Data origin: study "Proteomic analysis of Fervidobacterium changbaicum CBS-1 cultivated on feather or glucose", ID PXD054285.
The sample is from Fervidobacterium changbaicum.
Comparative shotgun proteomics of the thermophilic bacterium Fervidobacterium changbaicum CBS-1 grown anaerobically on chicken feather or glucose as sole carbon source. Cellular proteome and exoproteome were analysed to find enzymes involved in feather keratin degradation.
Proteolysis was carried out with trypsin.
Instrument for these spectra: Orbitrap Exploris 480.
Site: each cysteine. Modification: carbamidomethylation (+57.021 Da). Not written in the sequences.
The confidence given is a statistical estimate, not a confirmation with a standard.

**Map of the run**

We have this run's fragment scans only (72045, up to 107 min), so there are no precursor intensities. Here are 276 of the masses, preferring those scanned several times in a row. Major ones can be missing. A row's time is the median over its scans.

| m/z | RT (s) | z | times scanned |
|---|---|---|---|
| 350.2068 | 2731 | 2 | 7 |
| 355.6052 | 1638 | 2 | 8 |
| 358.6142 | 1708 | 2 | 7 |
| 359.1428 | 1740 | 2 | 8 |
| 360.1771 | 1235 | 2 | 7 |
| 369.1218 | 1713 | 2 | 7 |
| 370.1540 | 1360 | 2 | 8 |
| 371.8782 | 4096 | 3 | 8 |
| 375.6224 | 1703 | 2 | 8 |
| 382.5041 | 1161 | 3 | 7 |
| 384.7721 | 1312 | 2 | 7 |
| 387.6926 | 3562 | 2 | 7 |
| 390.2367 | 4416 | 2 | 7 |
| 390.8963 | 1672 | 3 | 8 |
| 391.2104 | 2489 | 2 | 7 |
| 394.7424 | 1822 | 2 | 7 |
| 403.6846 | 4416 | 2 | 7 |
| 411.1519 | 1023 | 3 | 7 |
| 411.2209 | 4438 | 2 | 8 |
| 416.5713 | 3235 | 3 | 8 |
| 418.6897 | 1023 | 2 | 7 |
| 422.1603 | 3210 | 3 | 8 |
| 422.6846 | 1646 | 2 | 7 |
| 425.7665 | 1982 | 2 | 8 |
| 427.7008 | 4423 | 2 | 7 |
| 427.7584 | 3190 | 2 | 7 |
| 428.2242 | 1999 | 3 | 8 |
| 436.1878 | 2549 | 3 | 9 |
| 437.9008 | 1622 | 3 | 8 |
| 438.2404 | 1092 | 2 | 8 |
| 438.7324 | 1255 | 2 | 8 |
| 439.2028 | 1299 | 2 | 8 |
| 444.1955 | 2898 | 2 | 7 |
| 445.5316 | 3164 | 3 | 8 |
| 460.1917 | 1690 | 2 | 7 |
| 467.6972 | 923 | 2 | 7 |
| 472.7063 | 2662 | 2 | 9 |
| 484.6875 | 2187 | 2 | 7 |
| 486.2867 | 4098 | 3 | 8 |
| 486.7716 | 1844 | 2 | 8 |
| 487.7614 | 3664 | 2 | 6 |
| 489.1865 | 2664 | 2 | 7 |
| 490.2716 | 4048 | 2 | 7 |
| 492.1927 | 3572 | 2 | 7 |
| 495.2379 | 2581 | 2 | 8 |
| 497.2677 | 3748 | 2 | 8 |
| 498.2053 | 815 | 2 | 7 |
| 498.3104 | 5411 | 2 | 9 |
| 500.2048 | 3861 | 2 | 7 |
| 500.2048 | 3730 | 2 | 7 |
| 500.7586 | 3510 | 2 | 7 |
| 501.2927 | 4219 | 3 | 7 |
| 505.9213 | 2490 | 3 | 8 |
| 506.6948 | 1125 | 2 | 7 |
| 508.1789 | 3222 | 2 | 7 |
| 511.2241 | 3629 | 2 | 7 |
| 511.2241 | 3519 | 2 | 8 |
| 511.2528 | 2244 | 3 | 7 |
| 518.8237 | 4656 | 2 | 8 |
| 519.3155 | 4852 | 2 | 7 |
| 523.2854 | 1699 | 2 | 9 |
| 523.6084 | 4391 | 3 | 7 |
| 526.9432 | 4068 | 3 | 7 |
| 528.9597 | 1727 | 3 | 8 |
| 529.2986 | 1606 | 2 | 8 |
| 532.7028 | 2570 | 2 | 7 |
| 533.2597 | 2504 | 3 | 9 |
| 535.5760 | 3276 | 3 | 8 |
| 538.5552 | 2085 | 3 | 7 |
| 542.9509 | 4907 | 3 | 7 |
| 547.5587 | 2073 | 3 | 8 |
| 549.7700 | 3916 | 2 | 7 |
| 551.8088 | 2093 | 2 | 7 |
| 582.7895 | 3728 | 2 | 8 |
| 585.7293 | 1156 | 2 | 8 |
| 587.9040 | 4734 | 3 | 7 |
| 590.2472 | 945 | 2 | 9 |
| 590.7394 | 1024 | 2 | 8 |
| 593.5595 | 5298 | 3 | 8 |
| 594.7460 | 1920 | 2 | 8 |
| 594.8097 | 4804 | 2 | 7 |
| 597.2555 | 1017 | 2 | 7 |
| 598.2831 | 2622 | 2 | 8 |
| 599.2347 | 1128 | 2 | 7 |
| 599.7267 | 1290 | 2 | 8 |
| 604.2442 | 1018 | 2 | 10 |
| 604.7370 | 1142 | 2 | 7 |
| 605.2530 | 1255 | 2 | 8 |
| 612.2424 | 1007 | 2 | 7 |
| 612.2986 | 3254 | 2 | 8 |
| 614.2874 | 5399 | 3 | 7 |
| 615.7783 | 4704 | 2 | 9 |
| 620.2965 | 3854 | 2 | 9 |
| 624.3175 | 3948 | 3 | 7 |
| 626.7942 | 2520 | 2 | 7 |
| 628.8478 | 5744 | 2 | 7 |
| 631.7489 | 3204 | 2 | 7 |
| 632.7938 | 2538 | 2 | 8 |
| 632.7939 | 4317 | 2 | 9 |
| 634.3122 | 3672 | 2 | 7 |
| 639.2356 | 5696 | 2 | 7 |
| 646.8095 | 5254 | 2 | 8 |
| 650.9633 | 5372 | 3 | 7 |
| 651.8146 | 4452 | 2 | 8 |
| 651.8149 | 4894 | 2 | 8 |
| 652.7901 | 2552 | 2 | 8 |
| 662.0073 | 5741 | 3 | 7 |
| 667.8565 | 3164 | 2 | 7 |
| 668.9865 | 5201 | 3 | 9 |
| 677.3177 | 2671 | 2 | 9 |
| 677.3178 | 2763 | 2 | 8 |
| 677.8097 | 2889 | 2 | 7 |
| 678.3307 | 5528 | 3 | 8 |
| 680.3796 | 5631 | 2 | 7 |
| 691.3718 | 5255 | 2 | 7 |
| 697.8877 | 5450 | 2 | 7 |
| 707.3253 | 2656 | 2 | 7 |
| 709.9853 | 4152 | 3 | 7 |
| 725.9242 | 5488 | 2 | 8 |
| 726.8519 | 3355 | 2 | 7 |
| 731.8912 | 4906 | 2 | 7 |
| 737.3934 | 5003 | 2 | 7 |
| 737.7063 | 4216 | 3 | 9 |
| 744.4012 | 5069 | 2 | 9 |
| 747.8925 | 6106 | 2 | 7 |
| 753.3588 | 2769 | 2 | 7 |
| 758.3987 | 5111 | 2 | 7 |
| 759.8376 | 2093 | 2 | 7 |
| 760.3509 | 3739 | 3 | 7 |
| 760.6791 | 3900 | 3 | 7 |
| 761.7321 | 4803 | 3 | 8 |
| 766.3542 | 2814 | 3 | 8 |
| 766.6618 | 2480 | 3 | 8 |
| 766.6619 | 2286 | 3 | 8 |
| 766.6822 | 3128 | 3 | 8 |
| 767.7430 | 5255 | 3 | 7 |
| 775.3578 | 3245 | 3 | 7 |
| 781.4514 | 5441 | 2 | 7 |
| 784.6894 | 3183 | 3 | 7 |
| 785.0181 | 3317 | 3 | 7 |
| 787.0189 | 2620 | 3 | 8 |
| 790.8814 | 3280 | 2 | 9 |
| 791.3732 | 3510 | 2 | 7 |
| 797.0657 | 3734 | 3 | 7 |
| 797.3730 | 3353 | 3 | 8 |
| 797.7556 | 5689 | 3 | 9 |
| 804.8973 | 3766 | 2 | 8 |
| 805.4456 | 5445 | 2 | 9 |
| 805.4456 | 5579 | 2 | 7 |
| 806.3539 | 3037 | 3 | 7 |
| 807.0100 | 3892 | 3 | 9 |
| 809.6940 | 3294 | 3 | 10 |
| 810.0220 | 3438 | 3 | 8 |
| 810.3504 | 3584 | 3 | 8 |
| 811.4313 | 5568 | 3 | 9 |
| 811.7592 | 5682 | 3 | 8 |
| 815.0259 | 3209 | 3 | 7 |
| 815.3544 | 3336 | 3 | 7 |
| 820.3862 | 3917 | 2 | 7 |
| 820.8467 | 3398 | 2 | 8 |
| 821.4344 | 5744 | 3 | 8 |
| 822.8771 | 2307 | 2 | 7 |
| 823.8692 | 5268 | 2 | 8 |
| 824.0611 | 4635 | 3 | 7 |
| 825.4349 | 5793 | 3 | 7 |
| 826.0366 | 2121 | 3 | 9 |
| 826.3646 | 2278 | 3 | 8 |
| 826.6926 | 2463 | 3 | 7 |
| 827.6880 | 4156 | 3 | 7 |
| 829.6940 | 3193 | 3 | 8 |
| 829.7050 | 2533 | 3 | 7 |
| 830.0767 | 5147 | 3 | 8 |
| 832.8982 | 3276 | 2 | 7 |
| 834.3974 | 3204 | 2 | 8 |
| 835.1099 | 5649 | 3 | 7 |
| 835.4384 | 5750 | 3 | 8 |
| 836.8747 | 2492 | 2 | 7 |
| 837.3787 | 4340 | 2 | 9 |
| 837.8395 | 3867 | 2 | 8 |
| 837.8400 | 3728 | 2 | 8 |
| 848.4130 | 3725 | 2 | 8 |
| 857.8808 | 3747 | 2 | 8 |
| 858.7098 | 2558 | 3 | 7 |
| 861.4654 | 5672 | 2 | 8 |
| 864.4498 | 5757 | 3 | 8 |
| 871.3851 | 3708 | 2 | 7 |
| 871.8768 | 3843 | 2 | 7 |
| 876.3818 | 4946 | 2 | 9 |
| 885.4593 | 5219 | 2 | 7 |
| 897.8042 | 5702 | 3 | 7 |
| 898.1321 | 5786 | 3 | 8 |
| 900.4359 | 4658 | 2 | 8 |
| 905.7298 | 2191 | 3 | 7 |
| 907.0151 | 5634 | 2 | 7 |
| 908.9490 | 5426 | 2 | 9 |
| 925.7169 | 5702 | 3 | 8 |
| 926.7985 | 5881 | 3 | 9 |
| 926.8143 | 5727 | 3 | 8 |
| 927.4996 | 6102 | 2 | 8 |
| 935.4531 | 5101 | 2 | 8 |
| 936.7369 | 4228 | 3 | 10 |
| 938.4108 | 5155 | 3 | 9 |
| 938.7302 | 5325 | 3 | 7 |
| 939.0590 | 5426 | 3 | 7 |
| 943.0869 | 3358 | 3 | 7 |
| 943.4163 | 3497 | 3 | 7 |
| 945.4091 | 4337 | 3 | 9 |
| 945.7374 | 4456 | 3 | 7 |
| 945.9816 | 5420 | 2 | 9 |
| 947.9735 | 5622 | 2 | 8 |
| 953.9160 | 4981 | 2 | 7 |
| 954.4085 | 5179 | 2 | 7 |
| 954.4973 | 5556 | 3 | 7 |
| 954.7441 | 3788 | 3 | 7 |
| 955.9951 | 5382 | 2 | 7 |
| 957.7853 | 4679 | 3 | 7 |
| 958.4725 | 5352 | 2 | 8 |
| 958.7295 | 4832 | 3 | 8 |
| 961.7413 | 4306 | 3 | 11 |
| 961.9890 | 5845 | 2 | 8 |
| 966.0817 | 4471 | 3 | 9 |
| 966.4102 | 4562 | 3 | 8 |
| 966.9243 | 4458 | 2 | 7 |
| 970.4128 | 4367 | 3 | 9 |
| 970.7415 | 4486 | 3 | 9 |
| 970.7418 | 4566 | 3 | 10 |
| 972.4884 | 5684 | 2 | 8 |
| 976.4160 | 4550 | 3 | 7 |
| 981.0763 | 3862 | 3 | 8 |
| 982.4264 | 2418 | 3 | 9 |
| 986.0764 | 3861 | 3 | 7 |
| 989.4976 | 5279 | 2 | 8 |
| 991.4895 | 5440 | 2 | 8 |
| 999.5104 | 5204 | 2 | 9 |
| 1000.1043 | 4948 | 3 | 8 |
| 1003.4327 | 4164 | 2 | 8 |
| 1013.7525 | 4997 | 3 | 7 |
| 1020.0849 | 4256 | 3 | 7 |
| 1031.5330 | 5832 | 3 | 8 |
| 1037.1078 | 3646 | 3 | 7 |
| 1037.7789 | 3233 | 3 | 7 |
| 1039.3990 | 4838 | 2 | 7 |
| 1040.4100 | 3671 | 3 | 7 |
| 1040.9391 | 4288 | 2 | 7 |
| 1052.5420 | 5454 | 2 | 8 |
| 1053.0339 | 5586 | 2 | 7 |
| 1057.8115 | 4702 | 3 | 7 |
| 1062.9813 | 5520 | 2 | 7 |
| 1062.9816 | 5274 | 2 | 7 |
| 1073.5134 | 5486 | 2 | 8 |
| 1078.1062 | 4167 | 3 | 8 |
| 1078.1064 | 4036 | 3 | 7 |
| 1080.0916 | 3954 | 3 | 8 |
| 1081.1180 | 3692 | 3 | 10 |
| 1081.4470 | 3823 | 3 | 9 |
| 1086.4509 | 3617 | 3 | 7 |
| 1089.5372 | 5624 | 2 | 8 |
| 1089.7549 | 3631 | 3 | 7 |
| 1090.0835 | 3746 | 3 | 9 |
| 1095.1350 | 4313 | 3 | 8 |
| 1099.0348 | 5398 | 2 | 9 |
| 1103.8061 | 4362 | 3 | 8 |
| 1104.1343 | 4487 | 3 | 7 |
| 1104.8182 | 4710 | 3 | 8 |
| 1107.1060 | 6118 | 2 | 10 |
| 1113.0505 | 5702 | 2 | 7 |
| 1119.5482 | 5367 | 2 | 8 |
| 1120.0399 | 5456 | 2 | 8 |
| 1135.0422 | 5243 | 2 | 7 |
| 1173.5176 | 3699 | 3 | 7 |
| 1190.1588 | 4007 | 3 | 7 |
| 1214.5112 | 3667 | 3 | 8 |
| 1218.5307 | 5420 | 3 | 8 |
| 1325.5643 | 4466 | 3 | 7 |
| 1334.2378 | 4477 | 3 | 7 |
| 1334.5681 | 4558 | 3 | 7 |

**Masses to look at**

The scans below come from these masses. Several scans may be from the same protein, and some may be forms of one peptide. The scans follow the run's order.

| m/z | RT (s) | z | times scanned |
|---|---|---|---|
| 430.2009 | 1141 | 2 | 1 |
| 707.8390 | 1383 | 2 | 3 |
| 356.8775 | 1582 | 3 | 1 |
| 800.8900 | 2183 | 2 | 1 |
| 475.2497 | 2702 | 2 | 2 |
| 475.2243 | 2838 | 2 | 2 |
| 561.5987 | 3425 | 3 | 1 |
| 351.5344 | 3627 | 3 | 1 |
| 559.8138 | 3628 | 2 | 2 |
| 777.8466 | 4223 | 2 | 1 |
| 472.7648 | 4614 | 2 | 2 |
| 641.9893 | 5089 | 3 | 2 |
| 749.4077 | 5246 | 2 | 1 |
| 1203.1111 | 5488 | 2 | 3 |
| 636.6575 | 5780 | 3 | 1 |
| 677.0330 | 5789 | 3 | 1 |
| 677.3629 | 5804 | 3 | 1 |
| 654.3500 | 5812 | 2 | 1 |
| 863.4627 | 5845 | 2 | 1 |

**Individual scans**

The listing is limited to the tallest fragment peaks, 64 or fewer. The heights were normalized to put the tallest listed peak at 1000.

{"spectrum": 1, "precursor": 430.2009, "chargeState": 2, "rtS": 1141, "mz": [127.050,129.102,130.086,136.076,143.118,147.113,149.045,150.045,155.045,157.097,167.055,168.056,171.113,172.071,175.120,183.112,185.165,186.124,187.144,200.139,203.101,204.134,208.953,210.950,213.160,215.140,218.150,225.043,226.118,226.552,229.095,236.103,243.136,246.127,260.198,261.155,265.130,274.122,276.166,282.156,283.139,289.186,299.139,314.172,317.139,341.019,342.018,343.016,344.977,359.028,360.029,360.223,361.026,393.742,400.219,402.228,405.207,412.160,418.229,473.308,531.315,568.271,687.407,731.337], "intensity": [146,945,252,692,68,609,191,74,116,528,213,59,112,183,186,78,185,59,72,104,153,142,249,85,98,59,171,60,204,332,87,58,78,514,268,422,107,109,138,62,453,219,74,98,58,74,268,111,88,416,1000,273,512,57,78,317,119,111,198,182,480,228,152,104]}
Fragment ions: 136.076 = imm Y, 175.120 = y1, 274.122 = b3-H2O, 276.166 = y2, 405.207 = y3, 568.271 = y4, 731.337 = y5
Peptide: GAYYETR 0.80
Source protein: DUF5666 domain-containing protein (CBS1_07550, A0ABX5QT40), if the peptide is right

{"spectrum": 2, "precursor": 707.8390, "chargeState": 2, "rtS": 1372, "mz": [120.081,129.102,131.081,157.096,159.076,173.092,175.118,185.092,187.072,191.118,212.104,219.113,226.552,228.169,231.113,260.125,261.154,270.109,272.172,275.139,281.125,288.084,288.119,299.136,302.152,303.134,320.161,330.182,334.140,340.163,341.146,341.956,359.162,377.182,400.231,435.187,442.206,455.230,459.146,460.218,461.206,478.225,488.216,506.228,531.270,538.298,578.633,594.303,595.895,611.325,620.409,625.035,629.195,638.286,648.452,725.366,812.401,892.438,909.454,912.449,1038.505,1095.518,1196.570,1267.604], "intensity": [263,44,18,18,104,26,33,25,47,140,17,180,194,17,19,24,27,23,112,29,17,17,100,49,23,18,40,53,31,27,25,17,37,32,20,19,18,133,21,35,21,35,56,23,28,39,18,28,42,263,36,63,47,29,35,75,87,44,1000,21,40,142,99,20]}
Fragment ions: 120.081 = imm F, 131.081 = internal TG-CO, 157.096 = internal PS-CO, 159.076 = internal TG, 173.092 = internal AT, 175.118 = y1, 185.092 = internal PS, 187.072 = internal GE, 191.118 = a2, 212.104 = internal NP, 219.113 = b2, 270.109 = internal TGE-H2O, 272.172 = y2, 281.125 = internal PSN-H2O, 288.119 = internal TGE, 299.136 = internal PSN, 302.152 = b3-H2O, 320.161 = b3, 340.163 = internal PNQ, 377.182 = b4, 400.231 = y3, 455.230 = y8++, 488.216 = b5-H2O, 506.228 = b5, 594.303 = y5-NH3, 611.325 = y5, 638.286 = internal PSNPNQ, 725.366 = y6, 812.401 = y7, 909.454 = y8, 1038.505 = y9, 1095.518 = y10, 1196.570 = y11, 1267.604 = y12
Peptide: FATGEPSNPNQPR 0.99
Source protein: DUF5666 domain-containing protein (CBS1_07550, A0ABX5QT40)

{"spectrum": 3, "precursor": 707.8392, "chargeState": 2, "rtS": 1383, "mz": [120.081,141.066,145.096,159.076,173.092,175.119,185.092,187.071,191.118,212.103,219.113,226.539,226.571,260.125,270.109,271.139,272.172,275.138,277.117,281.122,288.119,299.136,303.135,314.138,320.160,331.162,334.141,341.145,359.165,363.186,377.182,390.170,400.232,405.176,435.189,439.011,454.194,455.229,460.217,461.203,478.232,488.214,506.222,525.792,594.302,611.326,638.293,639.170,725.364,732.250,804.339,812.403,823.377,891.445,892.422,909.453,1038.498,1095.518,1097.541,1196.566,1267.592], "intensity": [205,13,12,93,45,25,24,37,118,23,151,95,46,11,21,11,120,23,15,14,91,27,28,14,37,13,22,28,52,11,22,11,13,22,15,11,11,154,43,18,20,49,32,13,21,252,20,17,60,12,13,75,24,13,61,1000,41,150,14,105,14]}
Same precursor as scan 2 and at about the same time. Recurring here: scan 2's y6, y7, y8, y8++, y9, y10, y11 and y12.
Fragment ions: 120.081 = imm F, 141.066 = internal TG-H2O, 145.096 = internal AT-CO, 159.076 = internal TG, 173.092 = internal AT, 175.119 = y1, 185.092 = internal PS, 187.071 = internal GE, 191.118 = a2, 212.103 = internal NP, 219.113 = b2, 270.109 = internal TGE-H2O, 272.172 = y2, 281.122 = internal PSN-H2O, 288.119 = internal TGE, 299.136 = internal PSN, 320.160 = b3, 363.186 = y6++, 377.182 = b4, 400.232 = y3, 455.229 = y8++, 478.232 = a5, 488.214 = b5-H2O, 506.222 = b5, 594.302 = y5-NH3, 611.326 = y5, 638.293 = internal PSNPNQ, 725.364 = y6, 812.403 = y7, 891.445 = y8-H2O, 892.422 = y8-NH3, 909.453 = y8, 1038.498 = y9, 1095.518 = y10, 1196.566 = y11, 1267.592 = y12
Peptide: FATGEPSNPNQPR 0.99
Source protein: DUF5666 domain-containing protein (CBS1_07550, A0ABX5QT40)

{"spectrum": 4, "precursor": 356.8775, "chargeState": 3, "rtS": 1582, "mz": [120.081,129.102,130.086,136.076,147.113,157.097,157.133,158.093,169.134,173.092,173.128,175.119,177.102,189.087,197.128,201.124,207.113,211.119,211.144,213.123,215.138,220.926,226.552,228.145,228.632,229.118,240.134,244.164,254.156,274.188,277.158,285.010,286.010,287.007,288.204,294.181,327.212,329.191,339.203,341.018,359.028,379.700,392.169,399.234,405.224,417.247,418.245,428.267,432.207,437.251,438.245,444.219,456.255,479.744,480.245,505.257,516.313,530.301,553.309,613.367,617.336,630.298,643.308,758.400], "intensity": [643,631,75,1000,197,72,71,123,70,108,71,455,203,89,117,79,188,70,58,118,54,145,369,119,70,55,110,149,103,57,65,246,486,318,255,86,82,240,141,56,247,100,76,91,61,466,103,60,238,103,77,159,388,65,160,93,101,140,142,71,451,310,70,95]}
Fragment ions: 158.093 = y1-NH3, 175.119 = y1, 211.119 = b2-NH3, 228.145 = b2, 228.632 = b4++, 277.158 = b5++, 288.204 = y2, 327.212 = b3, 399.234 = y3-H2O, 417.247 = y3, 438.245 = b4-H2O, 456.255 = b4, 516.313 = y4, 553.309 = b5, 613.367 = y5
Peptide: ARVEPVELR 0.99
Source protein: DUF5666 domain-containing protein (CBS1_07550, A0ABX5QT40)

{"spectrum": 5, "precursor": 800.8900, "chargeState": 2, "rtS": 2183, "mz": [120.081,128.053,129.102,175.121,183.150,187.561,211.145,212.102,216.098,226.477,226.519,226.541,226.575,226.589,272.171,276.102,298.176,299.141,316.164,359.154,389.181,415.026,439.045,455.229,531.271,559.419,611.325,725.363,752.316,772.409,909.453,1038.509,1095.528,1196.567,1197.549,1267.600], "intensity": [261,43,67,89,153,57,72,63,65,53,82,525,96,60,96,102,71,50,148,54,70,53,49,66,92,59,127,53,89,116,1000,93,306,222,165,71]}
Compared with scan 3, this peptide measures about 186.10 Da heavier. Recurring here: that scan's y5, y6, y8, y8++, y9, y10, y11 and y12.
Fragment ions: 120.081 = imm F, 175.121 = y1, 212.102 = internal NP, 272.171 = y2, 316.164 = b3-H2O, 359.154 = internal ATGE, 455.229 = y8++, 611.325 = y5, 725.363 = y6, 909.453 = y8, 1038.509 = y9, 1095.528 = y10, 1196.567 = y11, 1267.600 = y12
Peptide: VSFATGEPSNPNQPR 0.99
Source protein: DUF5666 domain-containing protein (CBS1_07550, A0ABX5QT40)

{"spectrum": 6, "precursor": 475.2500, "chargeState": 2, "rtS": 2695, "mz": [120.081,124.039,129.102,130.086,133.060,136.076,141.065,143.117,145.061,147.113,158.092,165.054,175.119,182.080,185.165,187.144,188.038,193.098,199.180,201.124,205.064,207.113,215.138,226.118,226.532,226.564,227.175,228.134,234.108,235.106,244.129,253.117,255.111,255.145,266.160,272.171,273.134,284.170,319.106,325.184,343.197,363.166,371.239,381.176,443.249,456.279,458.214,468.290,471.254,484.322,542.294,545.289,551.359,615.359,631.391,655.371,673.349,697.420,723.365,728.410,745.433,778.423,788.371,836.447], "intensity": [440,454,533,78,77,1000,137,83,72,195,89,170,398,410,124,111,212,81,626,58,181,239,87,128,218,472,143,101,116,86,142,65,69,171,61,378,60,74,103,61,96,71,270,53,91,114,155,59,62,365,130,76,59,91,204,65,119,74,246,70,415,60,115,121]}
Fragment ions: 120.081 = imm F, 141.065 = b2-CH4SO, 158.092 = y1-NH3, 175.119 = y1, 205.064 = b2, 255.145 = y2-NH3, 272.171 = y2, 319.106 = b3, 371.239 = y3, 443.249 = p-CH4SO++, 484.322 = y4, 631.391 = y5, 728.410 = y6-NH3, 745.433 = y6
Peptide: GM(+15.99)NFIVPR 0.99
Source protein: DUF5666 domain-containing protein (CBS1_07550, A0ABX5QT40)

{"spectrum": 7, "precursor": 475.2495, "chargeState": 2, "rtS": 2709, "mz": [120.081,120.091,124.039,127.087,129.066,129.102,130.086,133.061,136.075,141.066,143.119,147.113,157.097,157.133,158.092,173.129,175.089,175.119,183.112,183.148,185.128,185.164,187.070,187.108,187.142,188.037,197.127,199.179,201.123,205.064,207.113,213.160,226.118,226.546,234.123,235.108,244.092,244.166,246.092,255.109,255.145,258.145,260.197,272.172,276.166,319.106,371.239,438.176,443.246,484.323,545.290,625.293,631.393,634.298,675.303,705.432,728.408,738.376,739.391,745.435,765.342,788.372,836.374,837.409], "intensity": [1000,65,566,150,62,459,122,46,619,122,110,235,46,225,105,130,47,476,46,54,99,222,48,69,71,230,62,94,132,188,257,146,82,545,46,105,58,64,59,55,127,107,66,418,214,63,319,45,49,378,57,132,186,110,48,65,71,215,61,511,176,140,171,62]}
The same precursor as scan 6 and at about the same time. The peaks in common include scan 6's b2, b3, y1, y2, y3, y4, y5 and y6.
Fragment ions: 120.081 = imm F, 141.066 = b2-CH4SO, 158.092 = y1-NH3, 175.119 = y1, 205.064 = b2, 255.109 = b3-CH4SO, 255.145 = y2-NH3, 272.172 = y2, 319.106 = b3, 371.239 = y3, 484.323 = y4, 631.393 = y5, 728.408 = y6-NH3, 745.435 = y6
Peptide: GM(+15.99)NFIVPR 0.99
Source protein: DUF5666 domain-containing protein (CBS1_07550, A0ABX5QT40)

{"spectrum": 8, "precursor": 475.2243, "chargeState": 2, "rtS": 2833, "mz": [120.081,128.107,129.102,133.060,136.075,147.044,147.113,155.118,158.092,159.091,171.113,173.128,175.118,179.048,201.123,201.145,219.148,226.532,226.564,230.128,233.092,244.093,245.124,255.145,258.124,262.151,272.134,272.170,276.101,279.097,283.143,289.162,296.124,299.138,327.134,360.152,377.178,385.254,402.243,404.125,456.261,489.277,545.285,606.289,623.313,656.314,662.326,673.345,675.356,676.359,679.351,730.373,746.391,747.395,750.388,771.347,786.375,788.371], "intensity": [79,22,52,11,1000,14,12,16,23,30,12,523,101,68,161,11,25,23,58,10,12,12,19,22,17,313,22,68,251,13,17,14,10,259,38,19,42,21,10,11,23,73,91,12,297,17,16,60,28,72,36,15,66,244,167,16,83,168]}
Fragment ions: 120.081 = imm F, 136.075 = imm Y, 158.092 = y1-NH3, 175.118 = y1, 245.124 = y2-NH3, 262.151 = y2, 299.138 = a2, 327.134 = b2, 360.152 = y3-NH3, 377.178 = y3, 606.289 = y5-NH3, 623.313 = y5, 786.375 = y6
Peptide: YYFVDSR 0.98
Source protein: DUF5666 domain-containing protein (CBS1_07550, A0ABX5QT40)

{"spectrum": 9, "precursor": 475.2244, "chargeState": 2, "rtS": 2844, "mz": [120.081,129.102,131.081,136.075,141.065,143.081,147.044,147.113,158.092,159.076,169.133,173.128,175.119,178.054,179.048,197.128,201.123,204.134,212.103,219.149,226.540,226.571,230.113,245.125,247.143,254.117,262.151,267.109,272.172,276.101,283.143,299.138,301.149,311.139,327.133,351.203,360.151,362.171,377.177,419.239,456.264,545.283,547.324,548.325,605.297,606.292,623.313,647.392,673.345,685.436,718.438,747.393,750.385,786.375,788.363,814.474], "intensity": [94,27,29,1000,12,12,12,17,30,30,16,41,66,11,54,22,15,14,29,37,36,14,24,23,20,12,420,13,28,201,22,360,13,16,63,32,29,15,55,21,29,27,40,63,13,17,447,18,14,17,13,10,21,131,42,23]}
The same precursor as scan 8 and at about the same time. Recurring here: that scan's b2, y1, y2, y3, y5 and y6.
Fragment ions: 120.081 = imm F, 136.075 = imm Y, 158.092 = y1-NH3, 175.119 = y1, 219.149 = internal FV-CO, 230.113 = y4-NH3++, 245.125 = y2-NH3, 247.143 = internal FV, 262.151 = y2, 283.143 = internal YF-CO, 299.138 = a2, 311.139 = internal YF, 327.133 = b2, 360.151 = y3-NH3, 362.171 = internal FVD, 377.177 = y3, 605.297 = y5-H2O, 606.292 = y5-NH3, 623.313 = y5, 786.375 = y6
Peptide: YYFVDSR 0.98
Source protein: DUF5666 domain-containing protein (CBS1_07550, A0ABX5QT40)

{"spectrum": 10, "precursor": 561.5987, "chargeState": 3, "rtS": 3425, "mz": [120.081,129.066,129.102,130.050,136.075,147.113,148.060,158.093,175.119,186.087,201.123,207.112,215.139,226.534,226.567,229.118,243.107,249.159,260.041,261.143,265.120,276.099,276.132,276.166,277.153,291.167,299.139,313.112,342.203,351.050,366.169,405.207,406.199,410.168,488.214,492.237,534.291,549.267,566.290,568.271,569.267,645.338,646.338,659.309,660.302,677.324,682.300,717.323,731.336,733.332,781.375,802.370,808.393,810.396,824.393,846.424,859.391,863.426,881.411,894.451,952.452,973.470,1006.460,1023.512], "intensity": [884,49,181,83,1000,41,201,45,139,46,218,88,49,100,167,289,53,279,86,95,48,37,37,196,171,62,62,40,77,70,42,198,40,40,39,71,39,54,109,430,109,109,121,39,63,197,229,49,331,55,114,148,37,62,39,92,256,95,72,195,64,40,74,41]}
Fragment ions: 120.081 = imm F, 129.066 = internal GA, 136.075 = imm Y, 158.093 = y1-NH3, 175.119 = y1, 186.087 = internal GQ, 276.132 = internal QF, 276.166 = y2, 366.169 = y5++, 405.207 = y3, 492.237 = b4, 549.267 = b5, 568.271 = y4, 659.309 = b6-H2O, 660.302 = b6-NH3, 677.324 = b6, 731.336 = y5, 802.370 = y6, 824.393 = b7, 859.391 = y7, 881.411 = b8, 952.452 = b9, 1006.460 = y8
Peptide: KTDFGQFGAYYETR 0.99
Source protein: DUF5666 domain-containing protein (CBS1_07550, A0ABX5QT40)

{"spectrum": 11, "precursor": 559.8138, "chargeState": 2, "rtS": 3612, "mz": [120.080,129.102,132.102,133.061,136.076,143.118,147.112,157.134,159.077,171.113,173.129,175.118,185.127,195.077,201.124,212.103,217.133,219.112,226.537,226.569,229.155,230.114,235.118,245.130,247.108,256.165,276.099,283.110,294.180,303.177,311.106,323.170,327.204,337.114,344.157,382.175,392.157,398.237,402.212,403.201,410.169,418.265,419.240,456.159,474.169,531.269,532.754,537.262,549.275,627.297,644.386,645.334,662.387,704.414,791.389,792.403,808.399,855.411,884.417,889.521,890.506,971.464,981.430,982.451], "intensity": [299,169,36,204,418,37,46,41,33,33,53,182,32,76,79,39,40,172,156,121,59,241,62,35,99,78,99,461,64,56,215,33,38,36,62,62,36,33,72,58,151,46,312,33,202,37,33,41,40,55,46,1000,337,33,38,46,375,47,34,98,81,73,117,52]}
Fragment ions: 120.080 = imm F, 129.102 = y1-H2O, 147.112 = y1, 212.103 = b2-H2O, 230.114 = b2, 344.157 = b3, 418.265 = y4, 537.262 = b5-NH3, 644.386 = y6-H2O, 662.387 = y6, 889.521 = y8
Peptide: TQNLPFGTLK 0.98
Source protein: DUF5666 domain-containing protein (CBS1_07550, A0ABX5QT40)

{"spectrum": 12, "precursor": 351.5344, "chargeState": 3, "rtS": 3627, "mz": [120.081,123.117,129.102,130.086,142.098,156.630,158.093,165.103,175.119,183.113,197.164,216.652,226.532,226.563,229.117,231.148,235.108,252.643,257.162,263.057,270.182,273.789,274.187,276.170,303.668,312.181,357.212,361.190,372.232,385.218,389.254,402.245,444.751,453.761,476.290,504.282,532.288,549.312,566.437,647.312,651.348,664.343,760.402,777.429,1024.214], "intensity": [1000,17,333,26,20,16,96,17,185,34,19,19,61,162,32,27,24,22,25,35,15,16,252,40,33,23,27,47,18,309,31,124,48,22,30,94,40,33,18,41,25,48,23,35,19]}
Fragment ions: 120.081 = imm F, 158.093 = y1-NH3, 175.119 = y1, 229.117 = internal LD, 252.643 = b4++, 257.162 = y2-NH3, 274.187 = y2, 276.170 = b2, 357.212 = internal KLD, 372.232 = b3-NH3, 385.218 = y3-NH3, 389.254 = b3, 402.245 = y3, 444.751 = y7-NH3++, 504.282 = b4, 532.288 = y4-NH3, 549.312 = y4, 647.312 = y5-NH3, 651.348 = b5, 664.343 = y5, 760.402 = y6-NH3, 777.429 = y6
Peptide: FKLDFQVR 0.98
Source protein: DUF5666 domain-containing protein (CBS1_07550, A0ABX5QT40)

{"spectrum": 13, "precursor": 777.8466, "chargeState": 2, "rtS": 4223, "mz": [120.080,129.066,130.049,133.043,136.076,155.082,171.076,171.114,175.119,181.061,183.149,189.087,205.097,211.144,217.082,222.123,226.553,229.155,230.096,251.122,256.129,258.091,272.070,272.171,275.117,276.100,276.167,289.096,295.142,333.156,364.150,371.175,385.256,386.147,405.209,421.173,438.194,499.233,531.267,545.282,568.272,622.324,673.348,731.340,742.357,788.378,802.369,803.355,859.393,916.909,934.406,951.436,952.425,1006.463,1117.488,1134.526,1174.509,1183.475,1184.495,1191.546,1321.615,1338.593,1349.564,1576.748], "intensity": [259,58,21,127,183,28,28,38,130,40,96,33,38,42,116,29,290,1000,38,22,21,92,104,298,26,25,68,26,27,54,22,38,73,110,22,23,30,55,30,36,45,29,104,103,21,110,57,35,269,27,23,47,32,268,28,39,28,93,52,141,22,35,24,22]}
Relative to scan 10, this peptide measures about 128.10 Da lighter. Recurring here: that scan's y1, y2, y3, y4, y5, y6, y7 and y8. Moved by the same mass: scan 10's b4 to 364.150 (b3 here), b5 to 421.173 (b4 here).
Fragment ions: 120.080 = imm F, 136.076 = imm Y, 175.119 = y1, 189.087 = a2, 217.082 = b2, 276.167 = y2, 333.156 = internal FGQ, 364.150 = b3, 405.209 = y3, 421.173 = b4, 568.272 = y4, 731.340 = y5, 802.369 = y6, 859.393 = y7, 1006.463 = y8, 1117.488 = y9-NH3, 1134.526 = y9, 1174.509 = y10-NH3, 1191.546 = y10
Peptide: TDFGQFGAYYETR 0.99
Source protein: DUF5666 domain-containing protein (CBS1_07550, A0ABX5QT40)

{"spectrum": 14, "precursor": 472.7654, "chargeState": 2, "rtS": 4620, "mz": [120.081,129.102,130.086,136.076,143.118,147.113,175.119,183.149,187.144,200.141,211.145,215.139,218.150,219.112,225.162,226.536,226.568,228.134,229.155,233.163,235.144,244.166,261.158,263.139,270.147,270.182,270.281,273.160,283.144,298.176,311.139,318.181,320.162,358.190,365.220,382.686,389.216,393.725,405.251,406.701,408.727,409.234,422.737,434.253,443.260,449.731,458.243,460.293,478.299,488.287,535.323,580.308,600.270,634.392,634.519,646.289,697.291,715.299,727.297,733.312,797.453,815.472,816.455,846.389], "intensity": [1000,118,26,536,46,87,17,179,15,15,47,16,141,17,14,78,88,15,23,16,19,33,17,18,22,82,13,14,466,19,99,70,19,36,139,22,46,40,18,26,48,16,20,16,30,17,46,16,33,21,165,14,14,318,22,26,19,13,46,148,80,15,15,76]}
Fragment ions: 120.081 = imm F, 129.102 = y1-H2O, 130.086 = y1-NH3, 136.076 = imm Y, 147.113 = y1, 200.141 = y2-H2O, 218.150 = y2, 219.112 = internal FA, 233.163 = internal LF-CO, 235.144 = internal YV-CO, 261.158 = internal LF, 263.139 = internal YV, 270.182 = internal VGL, 283.144 = a2, 311.139 = b2, 318.181 = internal GLF, 320.162 = internal YVG, 365.220 = y3, 389.216 = internal GLFA, 460.293 = y4-H2O, 478.299 = y4, 535.323 = y5, 580.308 = b5, 634.392 = y6, 797.453 = y7
Peptide: FYVGLFAK 0.99
Source protein: DUF5666 domain-containing protein (CBS1_07550, A0ABX5QT40)

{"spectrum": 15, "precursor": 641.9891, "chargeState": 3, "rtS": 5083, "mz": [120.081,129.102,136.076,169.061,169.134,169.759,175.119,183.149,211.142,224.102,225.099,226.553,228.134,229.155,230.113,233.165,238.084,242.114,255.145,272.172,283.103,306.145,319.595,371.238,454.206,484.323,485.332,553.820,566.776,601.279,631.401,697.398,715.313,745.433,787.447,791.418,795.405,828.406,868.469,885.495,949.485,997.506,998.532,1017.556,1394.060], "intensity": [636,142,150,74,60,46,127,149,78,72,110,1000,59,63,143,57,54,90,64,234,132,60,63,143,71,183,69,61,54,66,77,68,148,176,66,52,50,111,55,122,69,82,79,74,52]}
Relative to scan 6, the neutral mass is about 974.46 Da heavier. Recurring here: that scan's y1, y2, y3, y4, y5 and y6.
Fragment ions: 120.081 = imm F, 175.119 = y1, 225.099 = b2, 255.145 = y2-NH3, 272.172 = y2, 371.238 = y3, 454.206 = b4, 484.323 = y4, 601.279 = b5, 631.401 = y5, 715.313 = b6, 745.433 = y6, 828.406 = b7, 885.495 = y8-CH4SO, 949.485 = y8
Peptide: SHQTFNLFGM(+15.99)NFIVPR 0.99
Source protein: DUF5666 domain-containing protein (CBS1_07550, A0ABX5QT40)

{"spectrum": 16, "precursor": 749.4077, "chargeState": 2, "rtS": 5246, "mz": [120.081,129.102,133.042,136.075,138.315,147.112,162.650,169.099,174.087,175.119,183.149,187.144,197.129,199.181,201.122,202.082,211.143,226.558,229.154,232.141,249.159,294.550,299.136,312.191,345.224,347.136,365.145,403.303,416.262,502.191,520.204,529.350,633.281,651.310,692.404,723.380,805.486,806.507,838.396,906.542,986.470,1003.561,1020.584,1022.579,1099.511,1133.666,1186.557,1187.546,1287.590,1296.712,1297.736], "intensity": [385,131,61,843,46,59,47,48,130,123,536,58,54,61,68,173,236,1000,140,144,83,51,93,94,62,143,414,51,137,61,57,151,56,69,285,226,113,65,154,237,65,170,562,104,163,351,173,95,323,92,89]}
Fragment ions: 136.075 = imm Y, 174.087 = a2, 175.119 = y1, 202.082 = b2, 232.141 = y2, 345.224 = y3, 347.136 = b3-H2O, 365.145 = b3, 416.262 = y4, 529.350 = y5, 692.404 = y6, 805.486 = y7, 906.542 = y8, 1003.561 = y9-NH3, 1020.584 = y9, 1133.666 = y10
Peptide: NSYINTLYIAIGR 0.99
Source protein: DUF5666 domain-containing protein (CBS1_07550, A0ABX5QT40)

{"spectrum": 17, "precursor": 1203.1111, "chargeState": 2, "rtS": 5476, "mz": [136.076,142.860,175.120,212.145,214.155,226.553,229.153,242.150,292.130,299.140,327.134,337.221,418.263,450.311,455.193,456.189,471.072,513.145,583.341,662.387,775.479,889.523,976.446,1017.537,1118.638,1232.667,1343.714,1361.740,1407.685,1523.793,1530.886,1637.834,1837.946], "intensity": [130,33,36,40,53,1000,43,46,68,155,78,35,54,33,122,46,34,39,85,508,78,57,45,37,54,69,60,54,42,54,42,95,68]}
Against scan 11, this peptide measures about 1286.59 Da heavier. Shared peaks include that scan's y4, y6 and y8.
Fragment ions: 136.076 = imm Y, 214.155 = internal QL-CO, 242.150 = internal QL, 292.130 = internal YQ, 299.140 = a2, 327.134 = b2, 418.263 = y4, 455.193 = b3, 662.387 = y6, 775.479 = y7, 889.523 = y8, 1118.638 = y10, 1232.667 = y11, 1343.714 = y12-NH3, 1523.793 = y13, 1637.834 = y14, 1837.946 = y16
Peptide: YYQLSLNYQNTQNLPFGTLK 0.99
Source protein: DUF5666 domain-containing protein (CBS1_07550, A0ABX5QT40)

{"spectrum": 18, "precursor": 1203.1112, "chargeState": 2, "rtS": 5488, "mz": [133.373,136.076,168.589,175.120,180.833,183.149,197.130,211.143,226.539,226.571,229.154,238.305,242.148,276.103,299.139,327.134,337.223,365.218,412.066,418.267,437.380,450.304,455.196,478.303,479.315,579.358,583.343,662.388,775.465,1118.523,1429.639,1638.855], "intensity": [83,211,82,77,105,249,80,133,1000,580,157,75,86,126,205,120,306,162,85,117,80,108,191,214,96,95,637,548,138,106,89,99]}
Same precursor as scan 17 and at about the same time. The peaks in common include scan 17's b2, b3, y4 and y6.
Fragment ions: 136.076 = imm Y, 299.139 = a2, 327.134 = b2, 418.267 = y4, 455.196 = b3, 662.388 = y6
Peptide: YYQLSLNYQNTQNLPFGTLK 0.90
Source protein: DUF5666 domain-containing protein (CBS1_07550, A0ABX5QT40)

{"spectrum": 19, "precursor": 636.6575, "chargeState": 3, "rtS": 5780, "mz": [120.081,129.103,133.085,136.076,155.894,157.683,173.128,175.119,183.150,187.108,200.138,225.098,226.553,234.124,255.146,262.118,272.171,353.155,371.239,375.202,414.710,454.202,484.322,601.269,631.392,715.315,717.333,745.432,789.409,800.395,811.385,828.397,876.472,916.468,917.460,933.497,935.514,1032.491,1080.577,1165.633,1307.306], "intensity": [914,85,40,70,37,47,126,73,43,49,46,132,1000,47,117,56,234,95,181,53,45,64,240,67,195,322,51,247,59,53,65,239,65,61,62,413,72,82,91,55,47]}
Against scan 15, this peptide measures about 15.99 Da lighter. Recurring here: that scan's b6, b7, y1, y2, y3, y4, y5 and y6. Moved by the same mass: that scan's y8 to 933.497.
Fragment ions: 120.081 = imm F, 175.119 = y1, 225.098 = b2, 234.124 = internal FN-CO, 255.146 = y2-NH3, 262.118 = internal FN, 272.171 = y2, 353.155 = b3, 371.239 = y3, 375.202 = internal FNL, 414.710 = b7++, 454.202 = b4, 484.322 = y4, 601.269 = b5, 631.392 = y5, 715.315 = b6, 745.432 = y6, 811.385 = b7-NH3, 828.397 = b7, 876.472 = y7, 916.468 = y8-NH3, 933.497 = y8, 1032.491 = b9, 1080.577 = y9
Peptide: SHQTFNLFGMNFIVPR 0.99
Source protein: DUF5666 domain-containing protein (CBS1_07550, A0ABX5QT40)

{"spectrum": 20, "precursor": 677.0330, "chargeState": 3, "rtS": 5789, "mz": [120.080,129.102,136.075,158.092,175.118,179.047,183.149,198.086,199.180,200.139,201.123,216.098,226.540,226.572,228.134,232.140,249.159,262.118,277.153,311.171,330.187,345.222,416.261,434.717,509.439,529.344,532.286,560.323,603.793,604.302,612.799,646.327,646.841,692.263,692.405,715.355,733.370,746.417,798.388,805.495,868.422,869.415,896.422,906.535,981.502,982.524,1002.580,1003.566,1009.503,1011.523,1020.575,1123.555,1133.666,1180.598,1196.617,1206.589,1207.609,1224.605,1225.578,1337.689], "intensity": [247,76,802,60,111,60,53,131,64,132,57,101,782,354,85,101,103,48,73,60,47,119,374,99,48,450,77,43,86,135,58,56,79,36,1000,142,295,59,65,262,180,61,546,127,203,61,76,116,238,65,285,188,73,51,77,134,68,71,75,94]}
Against scan 16, this peptide measures about 531.28 Da heavier. Shared peaks include scan 16's y3, y4, y5, y6, y7, y8, y9 and y10. Moved by the same mass: scan 16's b2 to 733.370 (b6 here), b3 to 896.422 (b7 here).
Fragment ions: 120.080 = imm F, 136.075 = imm Y, 158.092 = y1-NH3, 175.118 = y1, 198.086 = internal NT-H2O, 200.139 = internal IN-CO, 216.098 = internal NT, 228.134 = internal IN, 232.140 = y2, 249.159 = internal YI-CO, 277.153 = internal YI, 345.222 = y3, 416.261 = y4, 529.344 = y5, 532.286 = b4, 603.793 = b10-H2O++, 612.799 = b10++, 646.327 = b5, 692.405 = y6, 715.355 = b6-H2O, 733.370 = b6, 805.495 = y7, 868.422 = a7, 896.422 = b7, 906.535 = y8, 1002.580 = y9-H2O, 1003.566 = y9-NH3, 1009.503 = b8, 1020.575 = y9, 1123.555 = b9, 1133.666 = y10, 1206.589 = b10-H2O, 1224.605 = b10, 1337.689 = b11
Peptide: FRLDNSYINTLYIAIGR 0.99
Source protein: DUF5666 domain-containing protein (CBS1_07550, A0ABX5QT40)

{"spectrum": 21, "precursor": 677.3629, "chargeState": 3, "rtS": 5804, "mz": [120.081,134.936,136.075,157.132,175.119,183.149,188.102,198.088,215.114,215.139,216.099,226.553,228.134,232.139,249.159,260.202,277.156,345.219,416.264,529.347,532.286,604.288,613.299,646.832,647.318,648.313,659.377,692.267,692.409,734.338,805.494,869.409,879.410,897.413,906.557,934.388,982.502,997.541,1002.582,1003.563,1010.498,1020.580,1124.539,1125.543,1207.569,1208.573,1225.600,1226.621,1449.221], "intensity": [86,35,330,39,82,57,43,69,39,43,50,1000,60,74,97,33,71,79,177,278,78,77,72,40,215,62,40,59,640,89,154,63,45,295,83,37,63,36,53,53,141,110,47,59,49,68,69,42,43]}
Against scan 20, the neutral mass is about 0.99 Da heavier. Recurring here: that scan's y1, y2, y3, y4, y5, y6, y7 and y9. Shifted by that mass: that scan's b5 to 647.318, b7 to 897.413, b8 to 1010.498, b9 to 1124.539, b10 to 1225.600.
Fragment ions: 120.081 = imm F, 136.075 = imm Y, 175.119 = y1, 188.102 = internal NT-CO, 198.088 = internal NT-H2O, 215.114 = y2-NH3, 215.139 = internal TL, 216.099 = internal NT, 228.134 = internal IN, 232.139 = y2, 249.159 = internal YI-CO, 277.156 = internal YI, 345.219 = y3, 416.264 = y4, 529.347 = y5, 532.286 = b4, 604.288 = b10-H2O++, 613.299 = b10++, 647.318 = b5, 692.409 = y6, 734.338 = b6, 805.494 = y7, 879.410 = b7-H2O, 897.413 = b7, 906.557 = y8, 982.502 = a8, 1002.582 = y9-H2O, 1003.563 = y9-NH3, 1010.498 = b8, 1020.580 = y9, 1124.539 = b9, 1125.543 = b9 13C, 1207.569 = b10-H2O, 1208.573 = b10-NH3, 1225.600 = b10
Peptide: FRLDN(+0.98)SYINTLYIAIGR 0.99
Source protein: DUF5666 domain-containing protein (CBS1_07550, A0ABX5QT40)

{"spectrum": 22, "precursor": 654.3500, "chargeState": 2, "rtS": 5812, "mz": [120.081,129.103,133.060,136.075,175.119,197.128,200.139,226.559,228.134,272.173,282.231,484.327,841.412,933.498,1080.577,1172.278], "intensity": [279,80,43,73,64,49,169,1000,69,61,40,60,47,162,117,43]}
Compared with scan 19, the neutral mass is about 600.27 Da lighter. Recurring here: scan 19's y1, y2, y4, y8 and y9. Shifted by that mass: scan 19's b7 to 228.134 (b2 here).
Fragment ions: 120.081 = imm F, 175.119 = y1, 197.128 = internal VP, 200.139 = a2, 228.134 = b2, 272.173 = y2, 484.327 = y4, 933.498 = y8, 1080.577 = y9
Peptide: NLFGMNFIVPR 0.99
Source protein: DUF5666 domain-containing protein (CBS1_07550, A0ABX5QT40)

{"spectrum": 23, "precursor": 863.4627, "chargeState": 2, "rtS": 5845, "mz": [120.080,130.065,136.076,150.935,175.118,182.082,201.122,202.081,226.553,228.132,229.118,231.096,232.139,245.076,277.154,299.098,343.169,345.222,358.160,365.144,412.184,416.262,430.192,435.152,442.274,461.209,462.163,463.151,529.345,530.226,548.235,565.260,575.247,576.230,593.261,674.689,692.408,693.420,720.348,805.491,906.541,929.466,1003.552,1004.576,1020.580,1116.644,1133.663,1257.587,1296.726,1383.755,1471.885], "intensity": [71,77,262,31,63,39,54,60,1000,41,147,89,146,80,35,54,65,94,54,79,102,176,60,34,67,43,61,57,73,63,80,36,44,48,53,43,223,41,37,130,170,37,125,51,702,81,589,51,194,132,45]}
Compared with scan 16, this peptide measures about 228.11 Da heavier. Recurring here: that scan's y3, y4, y5, y6, y7, y8, y9 and y10. Moved by the same mass: scan 16's b2 to 430.192 (b4 here), b3 to 593.261 (b5 here).
Fragment ions: 136.076 = imm Y, 175.118 = y1, 201.122 = a2, 202.081 = internal NS, 228.132 = internal IN, 229.118 = b2, 232.139 = y2, 277.154 = internal YI, 345.222 = y3, 365.144 = internal NSY, 412.184 = b4-H2O, 416.262 = y4, 430.192 = b4, 529.345 = y5, 565.260 = a5, 575.247 = b5-H2O, 576.230 = b5-NH3, 593.261 = b5, 692.408 = y6, 805.491 = y7, 906.541 = y8, 1003.552 = y9-NH3, 1020.580 = y9, 1116.644 = y10-NH3, 1133.663 = y10, 1296.726 = y11, 1383.755 = y12
Peptide: LDNSYINTLYIAIGR 0.99
Source protein: DUF5666 domain-containing protein (CBS1_07550, A0ABX5QT40)

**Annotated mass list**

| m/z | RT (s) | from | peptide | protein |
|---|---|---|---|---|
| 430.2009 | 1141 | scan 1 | GAYYETR (uncertain) | DUF5666 domain-containing protein (A0ABX5QT40), if the peptide is right |
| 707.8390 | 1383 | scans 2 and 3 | FATGEPSNPNQPR | DUF5666 domain-containing protein (A0ABX5QT40) |
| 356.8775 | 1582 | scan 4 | ARVEPVELR | DUF5666 domain-containing protein (A0ABX5QT40) |
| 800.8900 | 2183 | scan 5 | VSFATGEPSNPNQPR | DUF5666 domain-containing protein (A0ABX5QT40) |
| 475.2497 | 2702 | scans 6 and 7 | GM(+15.99)NFIVPR | DUF5666 domain-containing protein (A0ABX5QT40) |
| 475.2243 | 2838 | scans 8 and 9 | YYFVDSR | DUF5666 domain-containing protein (A0ABX5QT40) |
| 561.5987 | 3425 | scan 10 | KTDFGQFGAYYETR | DUF5666 domain-containing protein (A0ABX5QT40) |
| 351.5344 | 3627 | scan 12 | FKLDFQVR | DUF5666 domain-containing protein (A0ABX5QT40) |
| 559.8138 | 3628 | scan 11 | TQNLPFGTLK | DUF5666 domain-containing protein (A0ABX5QT40) |
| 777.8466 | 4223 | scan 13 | TDFGQFGAYYETR | DUF5666 domain-containing protein (A0ABX5QT40) |
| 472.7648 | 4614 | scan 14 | FYVGLFAK | DUF5666 domain-containing protein (A0ABX5QT40) |
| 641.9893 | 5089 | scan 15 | SHQTFNLFGM(+15.99)NFIVPR | DUF5666 domain-containing protein (A0ABX5QT40) |
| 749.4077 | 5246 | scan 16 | NSYINTLYIAIGR | DUF5666 domain-containing protein (A0ABX5QT40) |
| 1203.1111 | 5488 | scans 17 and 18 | YYQLSLNYQNTQNLPFGTLK | DUF5666 domain-containing protein (A0ABX5QT40) |
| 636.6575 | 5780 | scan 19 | SHQTFNLFGMNFIVPR | DUF5666 domain-containing protein (A0ABX5QT40) |
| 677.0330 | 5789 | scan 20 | FRLDNSYINTLYIAIGR | DUF5666 domain-containing protein (A0ABX5QT40) |
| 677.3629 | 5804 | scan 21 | FRLDN(+0.98)SYINTLYIAIGR | DUF5666 domain-containing protein (A0ABX5QT40) |
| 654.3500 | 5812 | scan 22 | NLFGMNFIVPR | DUF5666 domain-containing protein (A0ABX5QT40) |
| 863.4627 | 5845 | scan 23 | LDNSYINTLYIAIGR | DUF5666 domain-containing protein (A0ABX5QT40) |

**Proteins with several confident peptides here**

- Scans 2, 3, 4, 5, 6, 7, 8, 9, 10, 11, 12, 13, 14, 15, 16, 17, 18, 19, 20, 21, 22 and 23: 16 peptides of DUF5666 domain-containing protein (CBS1_07550, A0ABX5QT40). These scans cover residues 19-26, 68-107, 176-209, 253-267, 282-289 and 457-465 of its 546 residues. Scan 1 may belong here too.